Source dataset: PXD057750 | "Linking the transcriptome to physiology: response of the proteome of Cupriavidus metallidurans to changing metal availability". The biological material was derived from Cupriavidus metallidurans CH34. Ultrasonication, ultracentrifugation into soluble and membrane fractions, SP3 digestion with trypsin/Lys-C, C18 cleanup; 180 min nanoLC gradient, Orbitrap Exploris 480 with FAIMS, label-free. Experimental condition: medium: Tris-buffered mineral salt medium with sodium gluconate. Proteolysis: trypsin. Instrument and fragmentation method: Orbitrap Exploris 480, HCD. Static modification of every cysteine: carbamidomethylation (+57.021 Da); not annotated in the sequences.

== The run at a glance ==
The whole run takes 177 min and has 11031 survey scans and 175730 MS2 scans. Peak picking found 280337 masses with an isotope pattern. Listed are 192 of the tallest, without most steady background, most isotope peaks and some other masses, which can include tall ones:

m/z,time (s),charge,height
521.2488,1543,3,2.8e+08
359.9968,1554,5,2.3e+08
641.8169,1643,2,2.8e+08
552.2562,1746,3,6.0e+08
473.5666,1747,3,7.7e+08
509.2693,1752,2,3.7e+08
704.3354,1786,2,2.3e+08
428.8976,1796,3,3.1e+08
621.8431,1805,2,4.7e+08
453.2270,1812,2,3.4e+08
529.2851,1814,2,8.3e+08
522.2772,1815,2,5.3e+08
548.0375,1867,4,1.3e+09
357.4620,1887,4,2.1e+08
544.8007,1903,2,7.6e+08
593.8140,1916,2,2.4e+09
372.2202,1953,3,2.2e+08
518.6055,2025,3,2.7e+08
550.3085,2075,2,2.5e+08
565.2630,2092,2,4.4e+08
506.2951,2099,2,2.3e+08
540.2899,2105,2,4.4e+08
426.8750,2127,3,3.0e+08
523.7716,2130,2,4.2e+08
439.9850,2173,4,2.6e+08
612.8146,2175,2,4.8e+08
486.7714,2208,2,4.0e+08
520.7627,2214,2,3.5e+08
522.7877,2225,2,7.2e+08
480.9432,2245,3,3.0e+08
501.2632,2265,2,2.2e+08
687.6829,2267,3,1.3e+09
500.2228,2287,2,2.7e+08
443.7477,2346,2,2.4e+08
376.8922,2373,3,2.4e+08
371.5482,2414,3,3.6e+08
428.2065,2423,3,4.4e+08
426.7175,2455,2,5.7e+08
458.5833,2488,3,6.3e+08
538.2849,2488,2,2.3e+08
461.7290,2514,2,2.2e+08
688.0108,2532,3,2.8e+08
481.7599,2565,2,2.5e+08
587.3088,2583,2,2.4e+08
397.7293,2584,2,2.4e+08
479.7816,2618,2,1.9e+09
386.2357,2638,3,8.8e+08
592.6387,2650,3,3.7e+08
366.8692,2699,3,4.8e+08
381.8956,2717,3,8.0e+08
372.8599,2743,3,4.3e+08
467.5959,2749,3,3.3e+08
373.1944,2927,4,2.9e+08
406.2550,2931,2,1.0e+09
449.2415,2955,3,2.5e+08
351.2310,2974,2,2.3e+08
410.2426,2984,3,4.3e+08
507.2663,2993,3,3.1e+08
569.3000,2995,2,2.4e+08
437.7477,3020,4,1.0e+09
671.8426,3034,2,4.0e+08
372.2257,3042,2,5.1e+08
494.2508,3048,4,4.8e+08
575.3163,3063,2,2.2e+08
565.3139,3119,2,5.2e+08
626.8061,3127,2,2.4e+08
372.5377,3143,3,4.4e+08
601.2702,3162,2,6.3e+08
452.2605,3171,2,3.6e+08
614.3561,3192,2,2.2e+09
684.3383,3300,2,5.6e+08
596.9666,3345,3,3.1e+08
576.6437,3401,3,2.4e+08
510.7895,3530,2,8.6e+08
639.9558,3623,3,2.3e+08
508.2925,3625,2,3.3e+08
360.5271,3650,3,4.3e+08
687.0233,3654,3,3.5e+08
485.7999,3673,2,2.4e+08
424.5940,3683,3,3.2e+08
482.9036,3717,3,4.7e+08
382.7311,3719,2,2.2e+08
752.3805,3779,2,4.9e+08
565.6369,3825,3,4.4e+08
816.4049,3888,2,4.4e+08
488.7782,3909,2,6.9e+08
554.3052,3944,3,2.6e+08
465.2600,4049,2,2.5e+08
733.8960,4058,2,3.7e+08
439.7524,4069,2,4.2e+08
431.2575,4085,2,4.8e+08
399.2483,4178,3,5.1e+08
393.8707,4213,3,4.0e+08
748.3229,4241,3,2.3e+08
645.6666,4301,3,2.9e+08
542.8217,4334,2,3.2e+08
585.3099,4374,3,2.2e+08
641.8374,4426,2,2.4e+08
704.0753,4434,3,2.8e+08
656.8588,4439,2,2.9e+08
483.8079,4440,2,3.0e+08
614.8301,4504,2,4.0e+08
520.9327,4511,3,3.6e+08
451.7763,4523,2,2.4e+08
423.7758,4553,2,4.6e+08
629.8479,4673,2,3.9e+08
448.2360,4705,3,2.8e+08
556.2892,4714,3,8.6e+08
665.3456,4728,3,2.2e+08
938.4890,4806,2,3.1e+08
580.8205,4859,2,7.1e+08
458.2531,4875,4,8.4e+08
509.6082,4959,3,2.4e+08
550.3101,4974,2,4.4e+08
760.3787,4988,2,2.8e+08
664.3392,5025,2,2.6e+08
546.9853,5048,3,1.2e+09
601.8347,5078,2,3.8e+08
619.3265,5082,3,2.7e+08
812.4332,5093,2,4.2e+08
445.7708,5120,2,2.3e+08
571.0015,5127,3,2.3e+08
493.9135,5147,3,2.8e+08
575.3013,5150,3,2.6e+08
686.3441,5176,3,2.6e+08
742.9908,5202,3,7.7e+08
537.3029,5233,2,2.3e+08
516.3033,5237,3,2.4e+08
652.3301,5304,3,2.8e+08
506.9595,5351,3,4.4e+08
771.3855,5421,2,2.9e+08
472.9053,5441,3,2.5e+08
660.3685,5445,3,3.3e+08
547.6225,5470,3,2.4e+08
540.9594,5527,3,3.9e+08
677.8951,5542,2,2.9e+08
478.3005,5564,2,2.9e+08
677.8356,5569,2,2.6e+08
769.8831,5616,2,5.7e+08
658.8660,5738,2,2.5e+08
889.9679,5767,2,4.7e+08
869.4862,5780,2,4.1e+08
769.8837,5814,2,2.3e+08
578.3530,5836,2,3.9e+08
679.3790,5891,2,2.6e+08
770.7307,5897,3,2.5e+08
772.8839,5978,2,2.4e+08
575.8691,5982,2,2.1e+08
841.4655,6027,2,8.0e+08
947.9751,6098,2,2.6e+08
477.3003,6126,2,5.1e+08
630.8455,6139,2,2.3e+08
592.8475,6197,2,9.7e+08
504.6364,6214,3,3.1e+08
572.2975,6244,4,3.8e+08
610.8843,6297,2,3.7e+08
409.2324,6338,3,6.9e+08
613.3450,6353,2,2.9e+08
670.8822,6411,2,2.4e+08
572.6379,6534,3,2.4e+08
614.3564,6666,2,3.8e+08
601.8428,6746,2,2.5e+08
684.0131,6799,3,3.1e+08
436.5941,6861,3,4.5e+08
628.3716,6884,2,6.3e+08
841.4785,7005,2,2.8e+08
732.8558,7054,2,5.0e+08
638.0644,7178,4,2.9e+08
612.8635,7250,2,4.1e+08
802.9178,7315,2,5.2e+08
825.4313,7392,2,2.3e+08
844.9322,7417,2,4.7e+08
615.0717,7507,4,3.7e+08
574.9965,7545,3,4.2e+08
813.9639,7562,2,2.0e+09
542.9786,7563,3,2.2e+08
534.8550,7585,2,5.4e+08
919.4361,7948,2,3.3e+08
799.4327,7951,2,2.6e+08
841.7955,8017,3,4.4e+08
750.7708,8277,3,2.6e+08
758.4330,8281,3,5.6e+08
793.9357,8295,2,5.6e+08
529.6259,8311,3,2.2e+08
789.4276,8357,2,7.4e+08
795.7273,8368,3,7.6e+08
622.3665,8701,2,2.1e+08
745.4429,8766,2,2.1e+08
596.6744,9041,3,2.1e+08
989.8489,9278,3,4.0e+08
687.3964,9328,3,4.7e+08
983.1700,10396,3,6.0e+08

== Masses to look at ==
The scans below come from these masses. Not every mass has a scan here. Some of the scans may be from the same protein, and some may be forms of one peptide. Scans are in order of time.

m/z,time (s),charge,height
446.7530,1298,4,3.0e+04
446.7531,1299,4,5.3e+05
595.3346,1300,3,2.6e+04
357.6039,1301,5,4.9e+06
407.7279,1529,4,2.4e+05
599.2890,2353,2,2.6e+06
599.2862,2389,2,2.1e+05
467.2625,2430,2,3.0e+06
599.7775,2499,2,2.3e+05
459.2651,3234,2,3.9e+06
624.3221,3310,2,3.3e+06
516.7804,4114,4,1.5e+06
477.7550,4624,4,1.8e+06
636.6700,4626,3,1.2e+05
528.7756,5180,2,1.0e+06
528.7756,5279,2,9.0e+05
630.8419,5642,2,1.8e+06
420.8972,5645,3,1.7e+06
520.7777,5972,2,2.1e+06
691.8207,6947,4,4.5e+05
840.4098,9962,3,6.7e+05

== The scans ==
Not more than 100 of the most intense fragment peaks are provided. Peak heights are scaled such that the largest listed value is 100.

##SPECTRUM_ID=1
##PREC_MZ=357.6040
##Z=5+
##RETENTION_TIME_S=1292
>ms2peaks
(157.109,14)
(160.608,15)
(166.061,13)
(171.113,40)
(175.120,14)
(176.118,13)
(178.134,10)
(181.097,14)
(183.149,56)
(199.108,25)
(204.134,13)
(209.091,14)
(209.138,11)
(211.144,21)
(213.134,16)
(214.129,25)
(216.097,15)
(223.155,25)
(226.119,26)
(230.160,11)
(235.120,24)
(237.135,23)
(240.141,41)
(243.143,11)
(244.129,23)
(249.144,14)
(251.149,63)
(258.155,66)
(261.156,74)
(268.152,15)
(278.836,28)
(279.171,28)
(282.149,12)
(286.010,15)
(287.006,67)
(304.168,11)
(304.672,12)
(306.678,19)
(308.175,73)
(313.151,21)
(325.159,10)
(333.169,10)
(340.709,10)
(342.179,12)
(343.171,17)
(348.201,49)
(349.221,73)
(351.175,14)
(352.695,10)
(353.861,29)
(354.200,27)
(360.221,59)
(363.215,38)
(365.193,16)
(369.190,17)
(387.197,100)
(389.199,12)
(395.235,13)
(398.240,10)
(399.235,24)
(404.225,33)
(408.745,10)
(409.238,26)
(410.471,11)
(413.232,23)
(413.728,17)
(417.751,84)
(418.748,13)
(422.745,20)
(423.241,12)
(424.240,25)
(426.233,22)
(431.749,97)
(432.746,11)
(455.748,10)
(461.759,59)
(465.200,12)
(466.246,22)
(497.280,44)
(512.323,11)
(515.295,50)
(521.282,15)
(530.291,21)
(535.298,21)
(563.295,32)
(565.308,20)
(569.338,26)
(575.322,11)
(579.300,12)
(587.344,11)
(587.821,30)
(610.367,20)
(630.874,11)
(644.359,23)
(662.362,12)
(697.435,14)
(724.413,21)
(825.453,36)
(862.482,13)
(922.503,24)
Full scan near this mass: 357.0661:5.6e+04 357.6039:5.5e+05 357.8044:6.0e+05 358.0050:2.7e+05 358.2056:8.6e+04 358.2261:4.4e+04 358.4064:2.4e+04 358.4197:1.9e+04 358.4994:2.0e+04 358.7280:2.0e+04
Possible identities:
1. RTEKPLHPTNLHVNK, probability 99%
Peak annotations: 387.197 b_3, 431.749 b_7^2+, 261.156 y_2, 308.175 y_8^3+, 258.155 b_2, 251.149 internal-LH, 360.221 y_3, 461.759 y_8^2+, 183.149 internal-PL-CO, 515.295 b_4, 348.201 internal-PLH, 497.280 y_4, 240.141 b_2-H2O, 171.113 internal-PT-CO, 363.215 b_6^2+, 825.453 y_7, 404.225 y_7-H2O^2+, 563.295 internal-PTNLH, 587.821 b_10^2+, 353.861 y_9^3+, 354.200 b_9^3+, 199.108 internal-PT, 223.155 internal-LH-CO, 235.120 internal-HP, 922.503 y_8, 244.129 y_2-NH3, 644.359 b_11^2+, 413.232 y_7^2+, 237.135 internal-HV, 426.233 internal-PTNL, 313.151 internal-PTN, 724.413 y_6, 211.144 internal-PL, 530.291 y_9^2+, 422.745 b_7-H2O^2+, 610.367 y_5, 306.678 b_5^2+, 369.190 b_3-H2O, 365.193 internal-NLH, 521.282 y_9-H2O^2+, 216.097 internal-TN, 181.097 internal-PT-H2O, 351.175 internal-HVN, 249.144 y_4^2+, 862.482 b_7, 579.300 b_10-NH3^2+, 662.362 internal-PTNLHV, 423.241 b_7-NH3^2+, 243.143 y_2-H2O, 209.138 internal-HV-CO, 230.160 a_2

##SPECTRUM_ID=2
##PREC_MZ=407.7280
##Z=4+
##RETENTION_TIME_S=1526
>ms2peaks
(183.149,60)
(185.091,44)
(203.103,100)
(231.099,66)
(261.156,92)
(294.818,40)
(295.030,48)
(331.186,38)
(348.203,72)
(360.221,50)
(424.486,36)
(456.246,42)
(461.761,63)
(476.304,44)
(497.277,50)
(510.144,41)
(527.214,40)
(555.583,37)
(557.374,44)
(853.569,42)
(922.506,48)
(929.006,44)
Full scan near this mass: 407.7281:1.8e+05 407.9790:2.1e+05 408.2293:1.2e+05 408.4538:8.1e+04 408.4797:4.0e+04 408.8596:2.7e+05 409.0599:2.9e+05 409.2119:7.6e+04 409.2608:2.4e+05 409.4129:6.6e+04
Against scan 1, the neutral mass is about 156.10 Da lighter. Recurring here: that scan's y_2, y_3, y_4, y_8 and y_8^2+. Shifted by that mass: scan 1's b_3 to 231.099 (b_2 here).
Possible identities:
1. TEKPLHPTNLHVNK, probability 90%
Peak annotations: 203.103 a_2, 261.156 y_2, 348.203 internal-PLH, 231.099 b_2, 461.761 y_8^2+, 360.221 y_3, 497.277 y_4, 922.506 y_8, 456.246 b_4

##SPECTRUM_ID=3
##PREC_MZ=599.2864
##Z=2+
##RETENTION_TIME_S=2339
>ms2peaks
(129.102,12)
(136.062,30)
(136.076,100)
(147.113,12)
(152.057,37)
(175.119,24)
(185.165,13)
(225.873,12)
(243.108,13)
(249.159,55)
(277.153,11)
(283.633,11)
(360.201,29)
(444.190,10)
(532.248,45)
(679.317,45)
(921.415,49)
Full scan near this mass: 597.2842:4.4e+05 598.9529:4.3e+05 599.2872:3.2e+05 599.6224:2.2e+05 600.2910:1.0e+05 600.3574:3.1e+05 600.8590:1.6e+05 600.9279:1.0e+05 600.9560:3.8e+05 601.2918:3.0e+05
Possible identities:
1. YLNQFGDNAR, probability 99%
Peak annotations: 136.076 Imm-Y, 249.159 a_2, 921.415 y_8, 679.317 y_6, 532.248 y_5, 360.201 y_3, 175.119 y_1, 243.108 internal-NQ, 277.153 b_2

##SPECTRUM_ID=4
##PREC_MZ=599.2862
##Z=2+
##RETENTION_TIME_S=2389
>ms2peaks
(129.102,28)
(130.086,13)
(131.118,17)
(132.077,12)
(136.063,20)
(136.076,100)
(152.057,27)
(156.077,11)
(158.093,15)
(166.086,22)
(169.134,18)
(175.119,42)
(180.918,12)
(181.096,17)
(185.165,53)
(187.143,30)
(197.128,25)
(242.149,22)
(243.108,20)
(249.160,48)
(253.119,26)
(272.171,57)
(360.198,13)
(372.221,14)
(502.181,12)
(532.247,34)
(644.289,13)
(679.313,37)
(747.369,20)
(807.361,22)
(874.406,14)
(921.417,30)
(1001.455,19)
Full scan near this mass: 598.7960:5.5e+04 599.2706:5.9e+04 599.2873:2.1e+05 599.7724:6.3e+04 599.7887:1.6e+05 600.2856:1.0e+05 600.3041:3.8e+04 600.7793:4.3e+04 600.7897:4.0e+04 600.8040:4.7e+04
Same precursor as scan 3. Shared peaks include scan 3's y_1, y_3, y_5, y_6 and y_8.
Possible identities:
1. YLNQFGDNAR, probability 99%
Peak annotations: 136.076 Imm-Y, 249.160 a_2, 175.119 y_1, 679.313 y_6, 532.247 y_5, 921.417 y_8, 158.093 y_1-NH3, 360.198 y_3

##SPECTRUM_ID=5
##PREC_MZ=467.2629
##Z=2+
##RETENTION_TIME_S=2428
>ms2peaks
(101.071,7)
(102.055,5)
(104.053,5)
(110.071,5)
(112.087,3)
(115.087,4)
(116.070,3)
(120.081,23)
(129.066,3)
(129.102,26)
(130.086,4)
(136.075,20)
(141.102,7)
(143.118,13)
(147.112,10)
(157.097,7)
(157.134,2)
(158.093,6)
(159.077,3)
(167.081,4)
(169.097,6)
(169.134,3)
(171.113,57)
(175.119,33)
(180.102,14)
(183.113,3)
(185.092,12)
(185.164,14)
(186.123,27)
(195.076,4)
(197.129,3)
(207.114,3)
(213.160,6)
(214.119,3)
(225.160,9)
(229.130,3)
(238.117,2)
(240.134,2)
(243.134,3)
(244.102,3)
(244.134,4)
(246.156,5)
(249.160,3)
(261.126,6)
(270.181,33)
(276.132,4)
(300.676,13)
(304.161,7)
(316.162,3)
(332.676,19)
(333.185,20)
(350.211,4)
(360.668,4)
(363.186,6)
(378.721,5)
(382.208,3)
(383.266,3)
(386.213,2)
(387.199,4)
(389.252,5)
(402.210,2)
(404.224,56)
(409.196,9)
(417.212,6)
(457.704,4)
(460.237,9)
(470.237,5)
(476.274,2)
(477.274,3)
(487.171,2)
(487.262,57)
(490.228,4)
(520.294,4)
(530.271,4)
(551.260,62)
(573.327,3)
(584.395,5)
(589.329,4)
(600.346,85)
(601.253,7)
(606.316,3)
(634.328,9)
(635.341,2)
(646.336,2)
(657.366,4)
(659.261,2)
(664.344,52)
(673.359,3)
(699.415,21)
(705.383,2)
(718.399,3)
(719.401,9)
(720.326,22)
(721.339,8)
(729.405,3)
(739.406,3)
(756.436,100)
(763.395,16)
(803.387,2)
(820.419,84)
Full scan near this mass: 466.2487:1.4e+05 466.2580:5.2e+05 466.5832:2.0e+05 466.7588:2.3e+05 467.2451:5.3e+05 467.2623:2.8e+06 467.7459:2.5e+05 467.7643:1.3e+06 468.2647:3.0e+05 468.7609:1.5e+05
Possible identities:
1. IGVLM(ox)ASAR, probability 99%
Peak annotations: 756.436 y_8-CH4SO, 600.346 y_6-CH4SO, 551.260 y_5, 171.113 b_2, 487.262 y_5-CH4SO, 404.224 y_4, 664.344 y_6, 175.119 y_1, 270.181 b_3, 699.415 y_7-CH4SO, 333.185 y_3, 332.676 y_6^2+, 300.676 y_6-CH4SO^2+, 143.118 a_2, 158.093 y_1-NH3, 246.156 y_2, 104.053 Imm-M, 244.134 y_5-CH4SO^2+, 276.132 y_5^2+, 350.211 y_7-CH4SO^2+, 387.199 y_4-NH3, 382.208 y_7^2+, 316.162 y_3-NH3, 229.130 y_2-NH3, 112.087 Imm-R-NH3, 383.266 b_4, 646.336 y_6-H2O, 402.210 y_8-NH3^2+, 386.213 y_4-H2O

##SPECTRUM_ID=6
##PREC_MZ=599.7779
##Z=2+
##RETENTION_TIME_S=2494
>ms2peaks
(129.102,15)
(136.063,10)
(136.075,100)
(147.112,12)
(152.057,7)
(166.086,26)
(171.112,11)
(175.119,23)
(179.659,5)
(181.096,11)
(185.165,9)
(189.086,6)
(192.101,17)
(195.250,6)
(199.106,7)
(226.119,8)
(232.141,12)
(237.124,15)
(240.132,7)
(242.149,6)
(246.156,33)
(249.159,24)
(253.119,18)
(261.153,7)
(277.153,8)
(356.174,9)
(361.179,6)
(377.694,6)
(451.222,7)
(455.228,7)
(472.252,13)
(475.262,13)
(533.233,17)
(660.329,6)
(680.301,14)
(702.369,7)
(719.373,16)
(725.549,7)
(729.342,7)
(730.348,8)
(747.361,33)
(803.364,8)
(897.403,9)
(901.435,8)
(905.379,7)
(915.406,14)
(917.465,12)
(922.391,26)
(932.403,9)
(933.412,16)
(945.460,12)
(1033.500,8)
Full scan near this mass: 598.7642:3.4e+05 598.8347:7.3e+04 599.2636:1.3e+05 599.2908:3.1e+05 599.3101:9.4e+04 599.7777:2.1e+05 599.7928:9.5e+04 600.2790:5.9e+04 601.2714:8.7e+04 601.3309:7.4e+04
Compared with scan 3, this peptide measures about 0.98 Da heavier. The peaks in common include that scan's b_2 and y_1. Shifted by that mass: that scan's y_3 to 361.179, y_5 to 533.233, y_6 to 680.301, y_8 to 922.391.
Possible identities:
1. YLNQFGDN(deam)AR, probability 99%
Peak annotations: 136.075 Imm-Y, 246.156 y_2, 922.391 y_8, 249.159 a_2, 175.119 y_1, 533.233 y_5, 680.301 y_6, 277.153 b_2, 905.379 y_8-NH3, 361.179 y_3

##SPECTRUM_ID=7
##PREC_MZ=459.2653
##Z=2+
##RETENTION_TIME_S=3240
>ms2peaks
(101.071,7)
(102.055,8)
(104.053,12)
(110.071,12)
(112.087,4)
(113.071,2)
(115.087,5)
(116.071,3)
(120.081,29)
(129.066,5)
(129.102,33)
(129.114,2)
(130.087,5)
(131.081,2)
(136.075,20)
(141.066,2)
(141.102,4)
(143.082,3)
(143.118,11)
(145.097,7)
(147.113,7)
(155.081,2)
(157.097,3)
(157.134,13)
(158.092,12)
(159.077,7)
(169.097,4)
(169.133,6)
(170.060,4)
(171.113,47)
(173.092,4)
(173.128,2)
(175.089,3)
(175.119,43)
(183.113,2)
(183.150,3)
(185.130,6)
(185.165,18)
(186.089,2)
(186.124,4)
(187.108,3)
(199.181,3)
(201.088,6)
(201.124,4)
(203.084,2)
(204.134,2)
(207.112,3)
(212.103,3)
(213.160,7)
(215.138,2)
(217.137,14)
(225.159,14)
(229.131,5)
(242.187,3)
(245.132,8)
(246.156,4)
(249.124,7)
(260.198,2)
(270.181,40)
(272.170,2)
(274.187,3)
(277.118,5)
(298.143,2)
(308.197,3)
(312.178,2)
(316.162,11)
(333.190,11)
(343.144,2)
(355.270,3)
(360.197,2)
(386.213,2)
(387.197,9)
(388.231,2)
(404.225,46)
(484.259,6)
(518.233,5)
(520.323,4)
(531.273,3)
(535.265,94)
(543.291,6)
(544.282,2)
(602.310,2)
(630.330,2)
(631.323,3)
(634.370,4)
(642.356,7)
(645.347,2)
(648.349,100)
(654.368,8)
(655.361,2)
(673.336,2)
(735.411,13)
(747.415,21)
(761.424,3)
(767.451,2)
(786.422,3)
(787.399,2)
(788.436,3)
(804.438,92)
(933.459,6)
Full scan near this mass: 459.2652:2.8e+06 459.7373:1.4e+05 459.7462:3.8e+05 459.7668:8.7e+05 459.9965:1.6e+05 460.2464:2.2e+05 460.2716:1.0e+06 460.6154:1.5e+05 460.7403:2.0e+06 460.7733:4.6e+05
Relative to scan 5, this peptide measures about 16.00 Da lighter. Recurring here: scan 5's b_2, b_3, y_1, y_2, y_3 and y_4. Shifted by that mass: that scan's y_5 to 535.265, y_6 to 648.349.
Possible identities:
1. IGVLMASAR, probability 99%
Peak annotations: 648.349 y_6, 535.265 y_5, 804.438 y_8, 171.113 b_2, 404.225 y_4, 175.119 y_1, 270.181 b_3, 129.102 internal-GV-CO, 747.415 y_7, 185.165 internal-VL-CO, 217.137 internal-LM-CO, 104.053 Imm-M, 158.092 y_1-NH3, 143.118 a_2, 316.162 y_3-NH3, 333.190 y_3, 387.197 y_4-NH3, 654.368 b_7-H2O, 245.132 internal-LM, 213.160 internal-VL, 159.077 internal-AS, 229.131 y_2-NH3, 246.156 y_2, 112.087 Imm-R-NH3, 786.422 y_8-H2O, 631.323 y_6-NH3, 157.097 internal-GV, 242.187 a_3, 175.089 internal-MA-CO, 203.084 internal-MA, 129.114 Imm-R, 141.066 internal-AS-H2O, 386.213 y_4-H2O, 131.081 internal-AS-CO

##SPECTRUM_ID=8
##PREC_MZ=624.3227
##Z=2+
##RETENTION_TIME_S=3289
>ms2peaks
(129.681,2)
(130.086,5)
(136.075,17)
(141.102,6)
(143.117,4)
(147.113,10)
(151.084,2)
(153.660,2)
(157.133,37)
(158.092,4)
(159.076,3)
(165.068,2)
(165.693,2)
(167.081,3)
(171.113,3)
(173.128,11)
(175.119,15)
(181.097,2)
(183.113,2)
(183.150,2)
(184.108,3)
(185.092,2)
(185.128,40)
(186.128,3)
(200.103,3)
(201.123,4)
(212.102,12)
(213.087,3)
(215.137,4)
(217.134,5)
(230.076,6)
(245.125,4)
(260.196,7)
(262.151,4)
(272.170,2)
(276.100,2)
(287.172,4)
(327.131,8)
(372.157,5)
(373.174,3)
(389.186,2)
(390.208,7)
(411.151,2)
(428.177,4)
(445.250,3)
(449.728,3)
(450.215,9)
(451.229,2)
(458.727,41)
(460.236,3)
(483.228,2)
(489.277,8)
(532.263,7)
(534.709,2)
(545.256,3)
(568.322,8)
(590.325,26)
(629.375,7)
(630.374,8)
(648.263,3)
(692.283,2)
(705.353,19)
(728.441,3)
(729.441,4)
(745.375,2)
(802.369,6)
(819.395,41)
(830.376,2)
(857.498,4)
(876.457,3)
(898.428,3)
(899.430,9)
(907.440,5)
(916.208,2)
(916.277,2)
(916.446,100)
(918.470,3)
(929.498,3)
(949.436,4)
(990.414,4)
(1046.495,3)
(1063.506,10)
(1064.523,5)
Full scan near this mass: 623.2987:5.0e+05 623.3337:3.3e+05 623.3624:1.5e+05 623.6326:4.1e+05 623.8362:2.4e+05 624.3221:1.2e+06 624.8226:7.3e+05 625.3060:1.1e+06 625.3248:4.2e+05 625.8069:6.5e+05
Possible identities:
1. ALFPNDTVQSR, probability 99%
Peak annotations: 916.446 y_8, 458.727 y_8^2+, 819.395 y_7, 185.128 b_2, 157.133 a_2, 590.325 y_5, 705.353 y_6, 175.119 y_1, 212.102 internal-PN, 173.128 internal-TV-CO, 1063.506 y_9, 450.215 y_8-NH3^2+, 489.277 y_4, 327.131 internal-PND, 390.208 y_3, 532.263 y_9^2+, 230.076 internal-ND, 802.369 y_7-NH3, 158.092 y_1-NH3, 262.151 y_2, 201.123 internal-TV, 245.125 y_2-NH3, 428.177 internal-PNDT, 898.428 y_8-H2O, 184.108 internal-PN-CO, 1046.495 y_9-NH3, 183.113 internal-TV-H2O

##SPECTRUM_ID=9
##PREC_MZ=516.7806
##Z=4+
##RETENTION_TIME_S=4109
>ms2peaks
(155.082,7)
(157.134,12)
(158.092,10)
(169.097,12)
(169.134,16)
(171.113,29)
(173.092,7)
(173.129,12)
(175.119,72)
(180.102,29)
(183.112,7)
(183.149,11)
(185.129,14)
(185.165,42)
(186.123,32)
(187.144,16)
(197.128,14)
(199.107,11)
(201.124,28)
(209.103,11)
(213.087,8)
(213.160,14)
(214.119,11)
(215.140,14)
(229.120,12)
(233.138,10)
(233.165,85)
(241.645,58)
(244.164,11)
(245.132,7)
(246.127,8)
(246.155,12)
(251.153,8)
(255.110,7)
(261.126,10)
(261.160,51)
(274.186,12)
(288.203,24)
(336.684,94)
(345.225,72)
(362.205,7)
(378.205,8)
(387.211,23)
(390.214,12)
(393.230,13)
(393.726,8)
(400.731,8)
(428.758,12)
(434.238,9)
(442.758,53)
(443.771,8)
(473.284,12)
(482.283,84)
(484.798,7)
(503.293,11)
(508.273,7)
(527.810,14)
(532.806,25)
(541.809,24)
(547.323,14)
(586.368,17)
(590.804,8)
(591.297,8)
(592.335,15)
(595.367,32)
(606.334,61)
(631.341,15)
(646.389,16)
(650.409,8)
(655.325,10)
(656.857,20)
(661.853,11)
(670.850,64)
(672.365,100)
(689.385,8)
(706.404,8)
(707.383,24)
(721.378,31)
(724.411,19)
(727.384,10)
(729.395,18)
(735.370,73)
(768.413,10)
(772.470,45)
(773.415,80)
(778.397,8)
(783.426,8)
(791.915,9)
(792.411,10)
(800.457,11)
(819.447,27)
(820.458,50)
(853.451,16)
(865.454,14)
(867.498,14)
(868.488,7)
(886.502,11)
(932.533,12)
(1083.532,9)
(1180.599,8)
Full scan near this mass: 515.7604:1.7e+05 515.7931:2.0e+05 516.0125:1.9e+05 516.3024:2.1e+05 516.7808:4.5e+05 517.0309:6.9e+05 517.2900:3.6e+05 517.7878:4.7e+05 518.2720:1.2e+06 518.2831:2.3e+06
Possible identities:
1. RFRPDLVPTEEELHAVR, probability 99%
Peak annotations: 672.365 b_5, 336.684 b_5^2+, 482.283 y_4, 735.370 b_12^2+, 175.119 y_1, 345.225 y_3, 670.850 b_11^2+, 606.334 b_10^2+, 241.645 y_4^2+, 442.758 b_7^2+, 185.165 internal-LV-CO, 595.367 y_5, 171.113 internal-AV, 201.124 internal-DL-CO, 532.806 b_9-H2O^2+, 707.383 y_6-NH3, 541.809 b_9^2+, 724.411 y_6, 169.134 internal-VP-CO, 853.451 y_7, 631.341 y_11-H2O^2+, 213.160 internal-LV, 197.128 internal-VP, 867.498 b_7-NH3, 393.230 b_6^2+, 274.186 y_2, 229.120 internal-DL, 661.853 b_11-H2O^2+, 199.107 internal-PT, 209.103 internal-HA, 158.092 y_1-NH3, 768.413 b_6-NH3, 655.325 b_5-NH3, 792.411 b_13^2+ M+1, 434.238 b_7-NH3^2+, 1083.532 y_9, 791.915 b_13^2+, 590.804 y_10^2+, 706.404 y_6-H2O, 251.153 internal-LH, 1180.599 y_10, 213.087 internal-PD

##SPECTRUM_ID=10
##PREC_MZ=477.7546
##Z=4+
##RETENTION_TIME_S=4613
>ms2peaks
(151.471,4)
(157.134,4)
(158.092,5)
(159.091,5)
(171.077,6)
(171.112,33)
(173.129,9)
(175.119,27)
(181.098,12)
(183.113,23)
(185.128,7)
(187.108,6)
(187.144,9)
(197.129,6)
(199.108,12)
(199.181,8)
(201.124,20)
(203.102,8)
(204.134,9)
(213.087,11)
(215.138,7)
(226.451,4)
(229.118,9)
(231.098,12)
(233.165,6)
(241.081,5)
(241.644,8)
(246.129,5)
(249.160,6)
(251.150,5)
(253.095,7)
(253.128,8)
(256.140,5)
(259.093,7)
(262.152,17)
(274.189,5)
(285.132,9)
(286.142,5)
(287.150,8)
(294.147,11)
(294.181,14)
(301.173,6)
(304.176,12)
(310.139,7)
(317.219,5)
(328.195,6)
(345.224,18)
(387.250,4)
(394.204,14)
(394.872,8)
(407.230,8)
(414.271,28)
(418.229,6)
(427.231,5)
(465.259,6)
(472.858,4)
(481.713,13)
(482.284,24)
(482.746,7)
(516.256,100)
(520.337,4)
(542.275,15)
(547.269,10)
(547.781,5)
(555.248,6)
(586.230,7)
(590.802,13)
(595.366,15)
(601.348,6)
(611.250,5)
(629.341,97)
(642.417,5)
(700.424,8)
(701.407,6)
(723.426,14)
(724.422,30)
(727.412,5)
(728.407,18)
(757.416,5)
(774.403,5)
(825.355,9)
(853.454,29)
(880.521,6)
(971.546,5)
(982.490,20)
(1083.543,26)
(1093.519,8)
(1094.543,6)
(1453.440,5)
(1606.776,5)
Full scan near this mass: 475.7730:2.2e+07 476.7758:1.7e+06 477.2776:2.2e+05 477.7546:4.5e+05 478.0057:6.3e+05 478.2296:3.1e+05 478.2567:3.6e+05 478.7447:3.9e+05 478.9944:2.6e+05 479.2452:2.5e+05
Compared with scan 9, the neutral mass is about 156.10 Da lighter. The peaks in common include that scan's y_2, y_3, y_4, y_4^2+, y_5, y_7, y_9 and y_10^2+. Moved by the same mass: scan 9's b_5 to 516.256 (b_4 here).
Possible identities:
1. FRPDLVPTEEELHAVR, probability 99%
Peak annotations: 516.256 b_4, 629.341 b_5, 171.112 internal-AV, 853.454 y_7, 175.119 y_1, 1083.543 y_9, 482.284 y_4, 982.490 y_8, 201.124 internal-DL-CO, 728.407 b_6, 345.224 y_3, 542.275 y_9^2+, 595.366 y_5, 394.204 y_10^3+, 590.802 y_10^2+, 181.098 internal-PT-H2O, 199.108 internal-PT, 231.098 internal-TE, 304.176 b_2, 213.087 internal-PD, 229.118 internal-DL, 203.102 internal-TE-CO, 241.644 y_4^2+, 287.150 b_2-NH3, 482.746 y_8-H2O^2+, 259.093 internal-EE, 601.348 a_5, 328.195 y_3-NH3, 197.129 internal-VP, 465.259 y_4-NH3, 418.229 y_7-H2O^2+, 241.081 internal-EE-H2O, 274.189 y_2, 427.231 y_7^2+, 158.092 y_1-NH3, 251.150 internal-LH

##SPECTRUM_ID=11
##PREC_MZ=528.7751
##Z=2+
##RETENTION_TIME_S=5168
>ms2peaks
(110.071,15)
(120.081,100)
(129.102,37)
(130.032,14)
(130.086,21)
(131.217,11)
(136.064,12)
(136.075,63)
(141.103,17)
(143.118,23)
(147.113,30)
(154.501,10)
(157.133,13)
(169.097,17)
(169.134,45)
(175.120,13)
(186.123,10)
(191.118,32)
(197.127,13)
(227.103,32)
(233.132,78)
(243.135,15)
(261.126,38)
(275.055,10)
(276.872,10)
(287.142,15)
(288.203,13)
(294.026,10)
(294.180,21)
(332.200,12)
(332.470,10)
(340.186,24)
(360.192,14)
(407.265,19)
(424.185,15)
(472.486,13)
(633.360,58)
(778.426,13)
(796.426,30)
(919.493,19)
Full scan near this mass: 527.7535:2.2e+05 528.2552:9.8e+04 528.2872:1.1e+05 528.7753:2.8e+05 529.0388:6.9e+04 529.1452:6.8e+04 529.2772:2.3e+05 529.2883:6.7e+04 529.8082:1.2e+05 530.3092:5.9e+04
Possible identities:
1. M(ox)LYPELFK, probability 99%
Peak annotations: 120.081 Imm-F, 233.132 a_2, 136.075 Imm-Y, 633.360 y_5, 261.126 b_2, 129.102 y_1-H2O, 227.103 internal-PE, 147.113 y_1, 796.426 y_6, 340.186 internal-PEL, 294.180 y_2, 130.086 y_1-NH3, 407.265 y_3, 243.135 internal-EL, 424.185 b_3, 360.192 b_3-CH4SO, 197.127 b_2-CH4SO

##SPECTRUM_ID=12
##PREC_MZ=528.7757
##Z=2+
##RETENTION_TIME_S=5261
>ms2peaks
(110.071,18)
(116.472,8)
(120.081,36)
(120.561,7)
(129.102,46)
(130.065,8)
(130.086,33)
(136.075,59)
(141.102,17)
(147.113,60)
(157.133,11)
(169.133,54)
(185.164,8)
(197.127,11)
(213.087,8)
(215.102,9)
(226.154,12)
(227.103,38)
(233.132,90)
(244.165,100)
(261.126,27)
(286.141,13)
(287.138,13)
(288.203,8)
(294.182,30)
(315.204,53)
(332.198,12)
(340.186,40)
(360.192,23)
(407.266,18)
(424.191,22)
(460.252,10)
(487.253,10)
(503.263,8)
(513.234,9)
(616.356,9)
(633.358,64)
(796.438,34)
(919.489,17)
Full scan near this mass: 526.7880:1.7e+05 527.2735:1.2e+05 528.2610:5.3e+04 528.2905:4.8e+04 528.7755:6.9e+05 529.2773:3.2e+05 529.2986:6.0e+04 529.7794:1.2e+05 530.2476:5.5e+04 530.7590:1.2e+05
Same precursor as scan 11, but 2 min later. The peaks in common include scan 11's b_2, b_3, y_1, y_2, y_3, y_5 and y_6.
Possible identities:
1. M(ox)LYPELFK, probability 99%
Peak annotations: 233.132 a_2, 633.358 y_5, 147.113 y_1, 136.075 Imm-Y, 129.102 y_1-H2O, 340.186 internal-PEL, 227.103 internal-PE, 120.081 Imm-F, 796.438 y_6, 130.086 y_1-NH3, 294.182 y_2, 261.126 b_2, 360.192 b_3-CH4SO, 424.191 b_3, 407.266 y_3, 197.127 b_2-CH4SO, 487.253 internal-PELF

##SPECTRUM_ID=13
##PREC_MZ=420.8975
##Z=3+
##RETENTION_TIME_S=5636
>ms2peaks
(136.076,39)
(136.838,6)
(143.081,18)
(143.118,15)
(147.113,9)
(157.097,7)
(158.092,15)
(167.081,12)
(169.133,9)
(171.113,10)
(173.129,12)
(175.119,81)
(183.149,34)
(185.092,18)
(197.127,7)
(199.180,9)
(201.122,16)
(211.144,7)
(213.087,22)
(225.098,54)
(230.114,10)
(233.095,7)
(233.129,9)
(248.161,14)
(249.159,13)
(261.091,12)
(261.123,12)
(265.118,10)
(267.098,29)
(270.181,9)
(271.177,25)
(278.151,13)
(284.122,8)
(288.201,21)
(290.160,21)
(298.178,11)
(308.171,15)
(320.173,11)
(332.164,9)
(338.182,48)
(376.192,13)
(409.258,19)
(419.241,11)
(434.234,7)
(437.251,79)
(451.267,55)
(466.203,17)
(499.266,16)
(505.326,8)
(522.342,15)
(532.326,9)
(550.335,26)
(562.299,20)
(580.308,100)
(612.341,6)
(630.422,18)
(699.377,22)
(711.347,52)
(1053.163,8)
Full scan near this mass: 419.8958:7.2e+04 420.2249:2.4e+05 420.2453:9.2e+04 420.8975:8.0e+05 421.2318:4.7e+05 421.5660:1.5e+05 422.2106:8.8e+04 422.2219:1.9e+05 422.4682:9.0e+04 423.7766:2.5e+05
Possible identities:
1. HSLVLMEYLR, probability 99%
Peak annotations: 580.308 y_4, 175.119 y_1, 437.251 b_4, 451.267 y_3, 225.098 b_2, 711.347 y_5, 338.182 b_3, 136.076 Imm-Y, 550.335 b_5, 271.177 y_2-NH3, 288.201 y_2, 562.299 y_4-H2O, 409.258 a_4, 201.122 internal-SL, 522.342 a_5, 158.092 y_1-NH3, 173.129 internal-SL-CO, 261.091 internal-ME, 320.173 b_3-H2O, 419.241 b_4-H2O, 532.326 b_5-H2O, 233.095 internal-ME-CO

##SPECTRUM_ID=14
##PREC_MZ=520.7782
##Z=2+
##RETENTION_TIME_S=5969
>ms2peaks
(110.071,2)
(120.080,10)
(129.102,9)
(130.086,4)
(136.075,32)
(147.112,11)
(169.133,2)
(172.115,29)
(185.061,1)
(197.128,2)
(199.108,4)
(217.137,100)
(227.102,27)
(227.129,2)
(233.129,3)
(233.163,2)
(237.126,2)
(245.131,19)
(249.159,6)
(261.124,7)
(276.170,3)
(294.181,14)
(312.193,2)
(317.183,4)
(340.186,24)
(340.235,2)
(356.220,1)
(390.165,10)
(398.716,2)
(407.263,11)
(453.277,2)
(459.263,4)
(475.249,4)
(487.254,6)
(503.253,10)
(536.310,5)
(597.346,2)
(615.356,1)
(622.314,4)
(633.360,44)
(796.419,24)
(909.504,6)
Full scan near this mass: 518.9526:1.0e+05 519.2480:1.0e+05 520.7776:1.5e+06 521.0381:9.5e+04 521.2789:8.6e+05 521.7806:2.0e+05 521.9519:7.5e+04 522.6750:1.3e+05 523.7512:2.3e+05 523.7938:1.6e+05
Relative to scan 11, the neutral mass is about 15.99 Da lighter. The peaks in common include that scan's y_1, y_2, y_3, y_5 and y_6. Moved by the same mass: that scan's b_2 to 245.131.
Possible identities:
1. MLYPELFK, probability 99%
Peak annotations: 217.137 a_2, 633.360 y_5, 136.075 Imm-Y, 227.102 internal-PE, 796.419 y_6, 340.186 internal-PEL, 245.131 b_2, 294.181 y_2, 407.263 y_3, 147.112 y_1, 390.165 internal-YPE, 120.080 Imm-F, 129.102 y_1-H2O, 261.124 internal-YP, 487.254 internal-PELF, 909.504 y_7, 536.310 y_4, 317.183 y_5^2+, 199.108 internal-PE-CO, 130.086 y_1-NH3, 233.129 internal-YP-CO, 276.170 y_2-H2O, 398.716 y_6^2+, 615.356 y_5-H2O

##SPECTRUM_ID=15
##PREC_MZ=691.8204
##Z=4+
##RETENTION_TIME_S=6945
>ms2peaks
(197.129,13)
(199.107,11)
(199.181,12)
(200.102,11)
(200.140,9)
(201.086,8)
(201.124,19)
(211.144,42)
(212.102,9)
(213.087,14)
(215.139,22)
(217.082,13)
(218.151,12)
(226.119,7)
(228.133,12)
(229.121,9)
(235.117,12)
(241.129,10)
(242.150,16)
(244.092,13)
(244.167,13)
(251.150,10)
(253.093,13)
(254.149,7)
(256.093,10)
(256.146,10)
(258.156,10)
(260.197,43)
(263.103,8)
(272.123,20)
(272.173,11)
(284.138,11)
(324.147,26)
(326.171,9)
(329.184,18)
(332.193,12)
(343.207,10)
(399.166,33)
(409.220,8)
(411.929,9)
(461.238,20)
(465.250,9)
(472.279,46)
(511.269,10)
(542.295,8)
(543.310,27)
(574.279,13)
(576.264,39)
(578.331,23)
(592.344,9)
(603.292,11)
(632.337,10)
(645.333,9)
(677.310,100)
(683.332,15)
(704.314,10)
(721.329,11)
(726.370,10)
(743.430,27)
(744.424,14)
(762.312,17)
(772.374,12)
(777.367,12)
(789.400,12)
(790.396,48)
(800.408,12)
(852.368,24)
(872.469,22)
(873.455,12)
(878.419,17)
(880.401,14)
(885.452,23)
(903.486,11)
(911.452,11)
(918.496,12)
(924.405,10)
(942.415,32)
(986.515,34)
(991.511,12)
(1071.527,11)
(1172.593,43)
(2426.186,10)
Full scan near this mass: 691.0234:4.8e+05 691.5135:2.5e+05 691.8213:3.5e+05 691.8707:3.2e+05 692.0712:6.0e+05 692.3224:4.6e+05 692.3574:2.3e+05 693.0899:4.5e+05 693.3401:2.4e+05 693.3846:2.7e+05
Possible identities:
1. WHM(ox)DKDIPWDTFDASLLTDDQAK, probability 90%
Peak annotations: 677.310 y_6, 790.396 y_7, 576.264 y_5, 399.166 internal-PWD, 942.415 b_7, 324.147 b_2, 852.368 b_13^2+, 461.238 y_4, 201.124 y_2-NH3, 329.184 y_3-NH3, 762.312 internal-PWDTFD, 878.419 b_7-CH4SO, 574.279 y_20^4+, 218.151 y_2, 903.486 y_8, 924.405 b_7-H2O, 200.140 y_2-H2O, 326.171 internal-DIP

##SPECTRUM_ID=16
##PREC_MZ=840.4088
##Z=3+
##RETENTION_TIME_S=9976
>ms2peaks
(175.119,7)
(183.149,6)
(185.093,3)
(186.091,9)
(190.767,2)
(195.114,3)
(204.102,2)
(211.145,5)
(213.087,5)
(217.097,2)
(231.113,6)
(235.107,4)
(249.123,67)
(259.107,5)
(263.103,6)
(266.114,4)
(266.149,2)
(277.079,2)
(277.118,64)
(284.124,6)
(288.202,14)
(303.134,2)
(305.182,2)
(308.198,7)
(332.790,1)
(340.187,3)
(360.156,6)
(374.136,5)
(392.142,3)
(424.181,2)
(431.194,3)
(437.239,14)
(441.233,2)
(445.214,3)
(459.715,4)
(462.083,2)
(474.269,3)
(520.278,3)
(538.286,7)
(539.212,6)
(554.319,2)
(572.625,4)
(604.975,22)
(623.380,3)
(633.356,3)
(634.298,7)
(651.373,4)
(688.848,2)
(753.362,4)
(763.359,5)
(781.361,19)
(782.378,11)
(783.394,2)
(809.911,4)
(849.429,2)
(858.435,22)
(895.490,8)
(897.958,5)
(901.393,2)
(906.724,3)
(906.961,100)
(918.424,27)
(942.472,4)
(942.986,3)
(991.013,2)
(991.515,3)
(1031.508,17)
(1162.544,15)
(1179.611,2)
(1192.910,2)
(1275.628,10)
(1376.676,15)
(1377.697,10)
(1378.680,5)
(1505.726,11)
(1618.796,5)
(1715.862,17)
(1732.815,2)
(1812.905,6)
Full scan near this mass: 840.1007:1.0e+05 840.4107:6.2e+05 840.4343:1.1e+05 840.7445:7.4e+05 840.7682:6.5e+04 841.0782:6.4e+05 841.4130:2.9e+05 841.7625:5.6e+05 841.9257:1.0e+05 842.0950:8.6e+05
Possible identities:
1. FEFDPAPPLETLMLHFCGEIR, probability 99%
Peak annotations: 906.961 y_15^2+, 249.123 a_2, 277.118 b_2, 918.424 y_7, 858.435 y_14^2+, 781.361 y_6, 1031.508 y_8, 1715.862 y_14, 1162.544 y_9, 1376.676 y_11, 437.239 internal-PPLE, 288.202 y_2, 1505.726 y_12, 1275.628 y_10, 175.119 y_1, 634.298 y_5, 308.198 internal-PPL, 538.286 internal-PPLET, 1812.905 y_15, 263.103 internal-FD, 539.212 b_4, 284.124 internal-DPA, 183.149 internal-PL-CO, 360.156 internal-FDP, 213.087 internal-DP, 1618.796 y_13, 374.136 internal-EFD-H2O, 897.958 y_15-H2O^2+, 211.145 internal-PL, 763.359 y_6-H2O, 259.107 b_2-H2O, 753.362 y_12^2+, 651.373 internal-PPLETL, 459.715 y_7^2+, 809.911 y_13^2+, 235.107 internal-FD-CO, 942.472 y_16^2+, 991.515 y_17^2+ M+1, 474.269 y_4, 340.187 internal-PLE, 392.142 internal-EFD, 195.114 internal-PP, 431.194 internal-FDPA, 185.093 internal-DP-CO, 441.233 internal-PLET, 991.013 y_17^2+, 266.149 internal-PAP, 849.429 y_14-H2O^2+, 424.181 b_3, 554.319 internal-PLETL, 688.848 y_11^2+, 901.393 b_8

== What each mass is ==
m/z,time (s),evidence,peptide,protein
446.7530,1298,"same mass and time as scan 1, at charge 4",RTEKPLHPTNLHVNK,Ferritin-like domain-containing protein (Q1LSB3)
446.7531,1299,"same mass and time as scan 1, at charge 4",RTEKPLHPTNLHVNK,Ferritin-like domain-containing protein (Q1LSB3)
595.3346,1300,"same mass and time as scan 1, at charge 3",RTEKPLHPTNLHVNK,Ferritin-like domain-containing protein (Q1LSB3)
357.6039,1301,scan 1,RTEKPLHPTNLHVNK,Ferritin-like domain-containing protein (Q1LSB3)
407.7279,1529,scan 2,TEKPLHPTNLHVNK,Ferritin-like domain-containing protein (Q1LSB3)
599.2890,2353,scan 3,YLNQFGDNAR,Ferritin-like domain-containing protein (Q1LSB3)
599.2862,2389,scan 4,YLNQFGDNAR,Ferritin-like domain-containing protein (Q1LSB3)
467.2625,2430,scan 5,IGVLM(ox)ASAR,Ferritin-like domain-containing protein (Q1LSB3)
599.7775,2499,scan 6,YLNQFGDN(deam)AR,Ferritin-like domain-containing protein (Q1LSB3)
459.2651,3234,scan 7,IGVLMASAR,Ferritin-like domain-containing protein (Q1LSB3)
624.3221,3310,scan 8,ALFPNDTVQSR,Ferritin-like domain-containing protein (Q1LSB3)
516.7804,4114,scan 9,RFRPDLVPTEEELHAVR,Ferritin-like domain-containing protein (Q1LSB3)
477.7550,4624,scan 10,FRPDLVPTEEELHAVR,Ferritin-like domain-containing protein (Q1LSB3)
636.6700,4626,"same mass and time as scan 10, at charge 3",FRPDLVPTEEELHAVR,Ferritin-like domain-containing protein (Q1LSB3)
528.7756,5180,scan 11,M(ox)LYPELFK,Ferritin-like domain-containing protein (Q1LSB3)
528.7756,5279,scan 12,M(ox)LYPELFK,Ferritin-like domain-containing protein (Q1LSB3)
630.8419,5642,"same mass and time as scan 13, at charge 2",HSLVLMEYLR,Ferritin-like domain-containing protein (Q1LSB3)
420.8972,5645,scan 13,HSLVLMEYLR,Ferritin-like domain-containing protein (Q1LSB3)
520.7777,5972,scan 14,MLYPELFK,Ferritin-like domain-containing protein (Q1LSB3)
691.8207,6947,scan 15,WHM(ox)DKDIPWDTFDASLLTDDQAK,Ferritin-like domain-containing protein (Q1LSB3)
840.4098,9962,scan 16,FEFDPAPPLETLMLHFCGEIR,Ferritin-like domain-containing protein (Q1LSB3)

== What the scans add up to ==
- Scans 1, 2, 3, 4, 5, 6, 7, 8, 9, 10, 11, 12, 13, 14, 15 and 16: 11 peptides of Ferritin-like domain-containing protein (Rmet_0077, Q1LSB3). These scans cover residues 1-8, 15-37, 80-127, 169-178 and 184-218 of its 286 residues.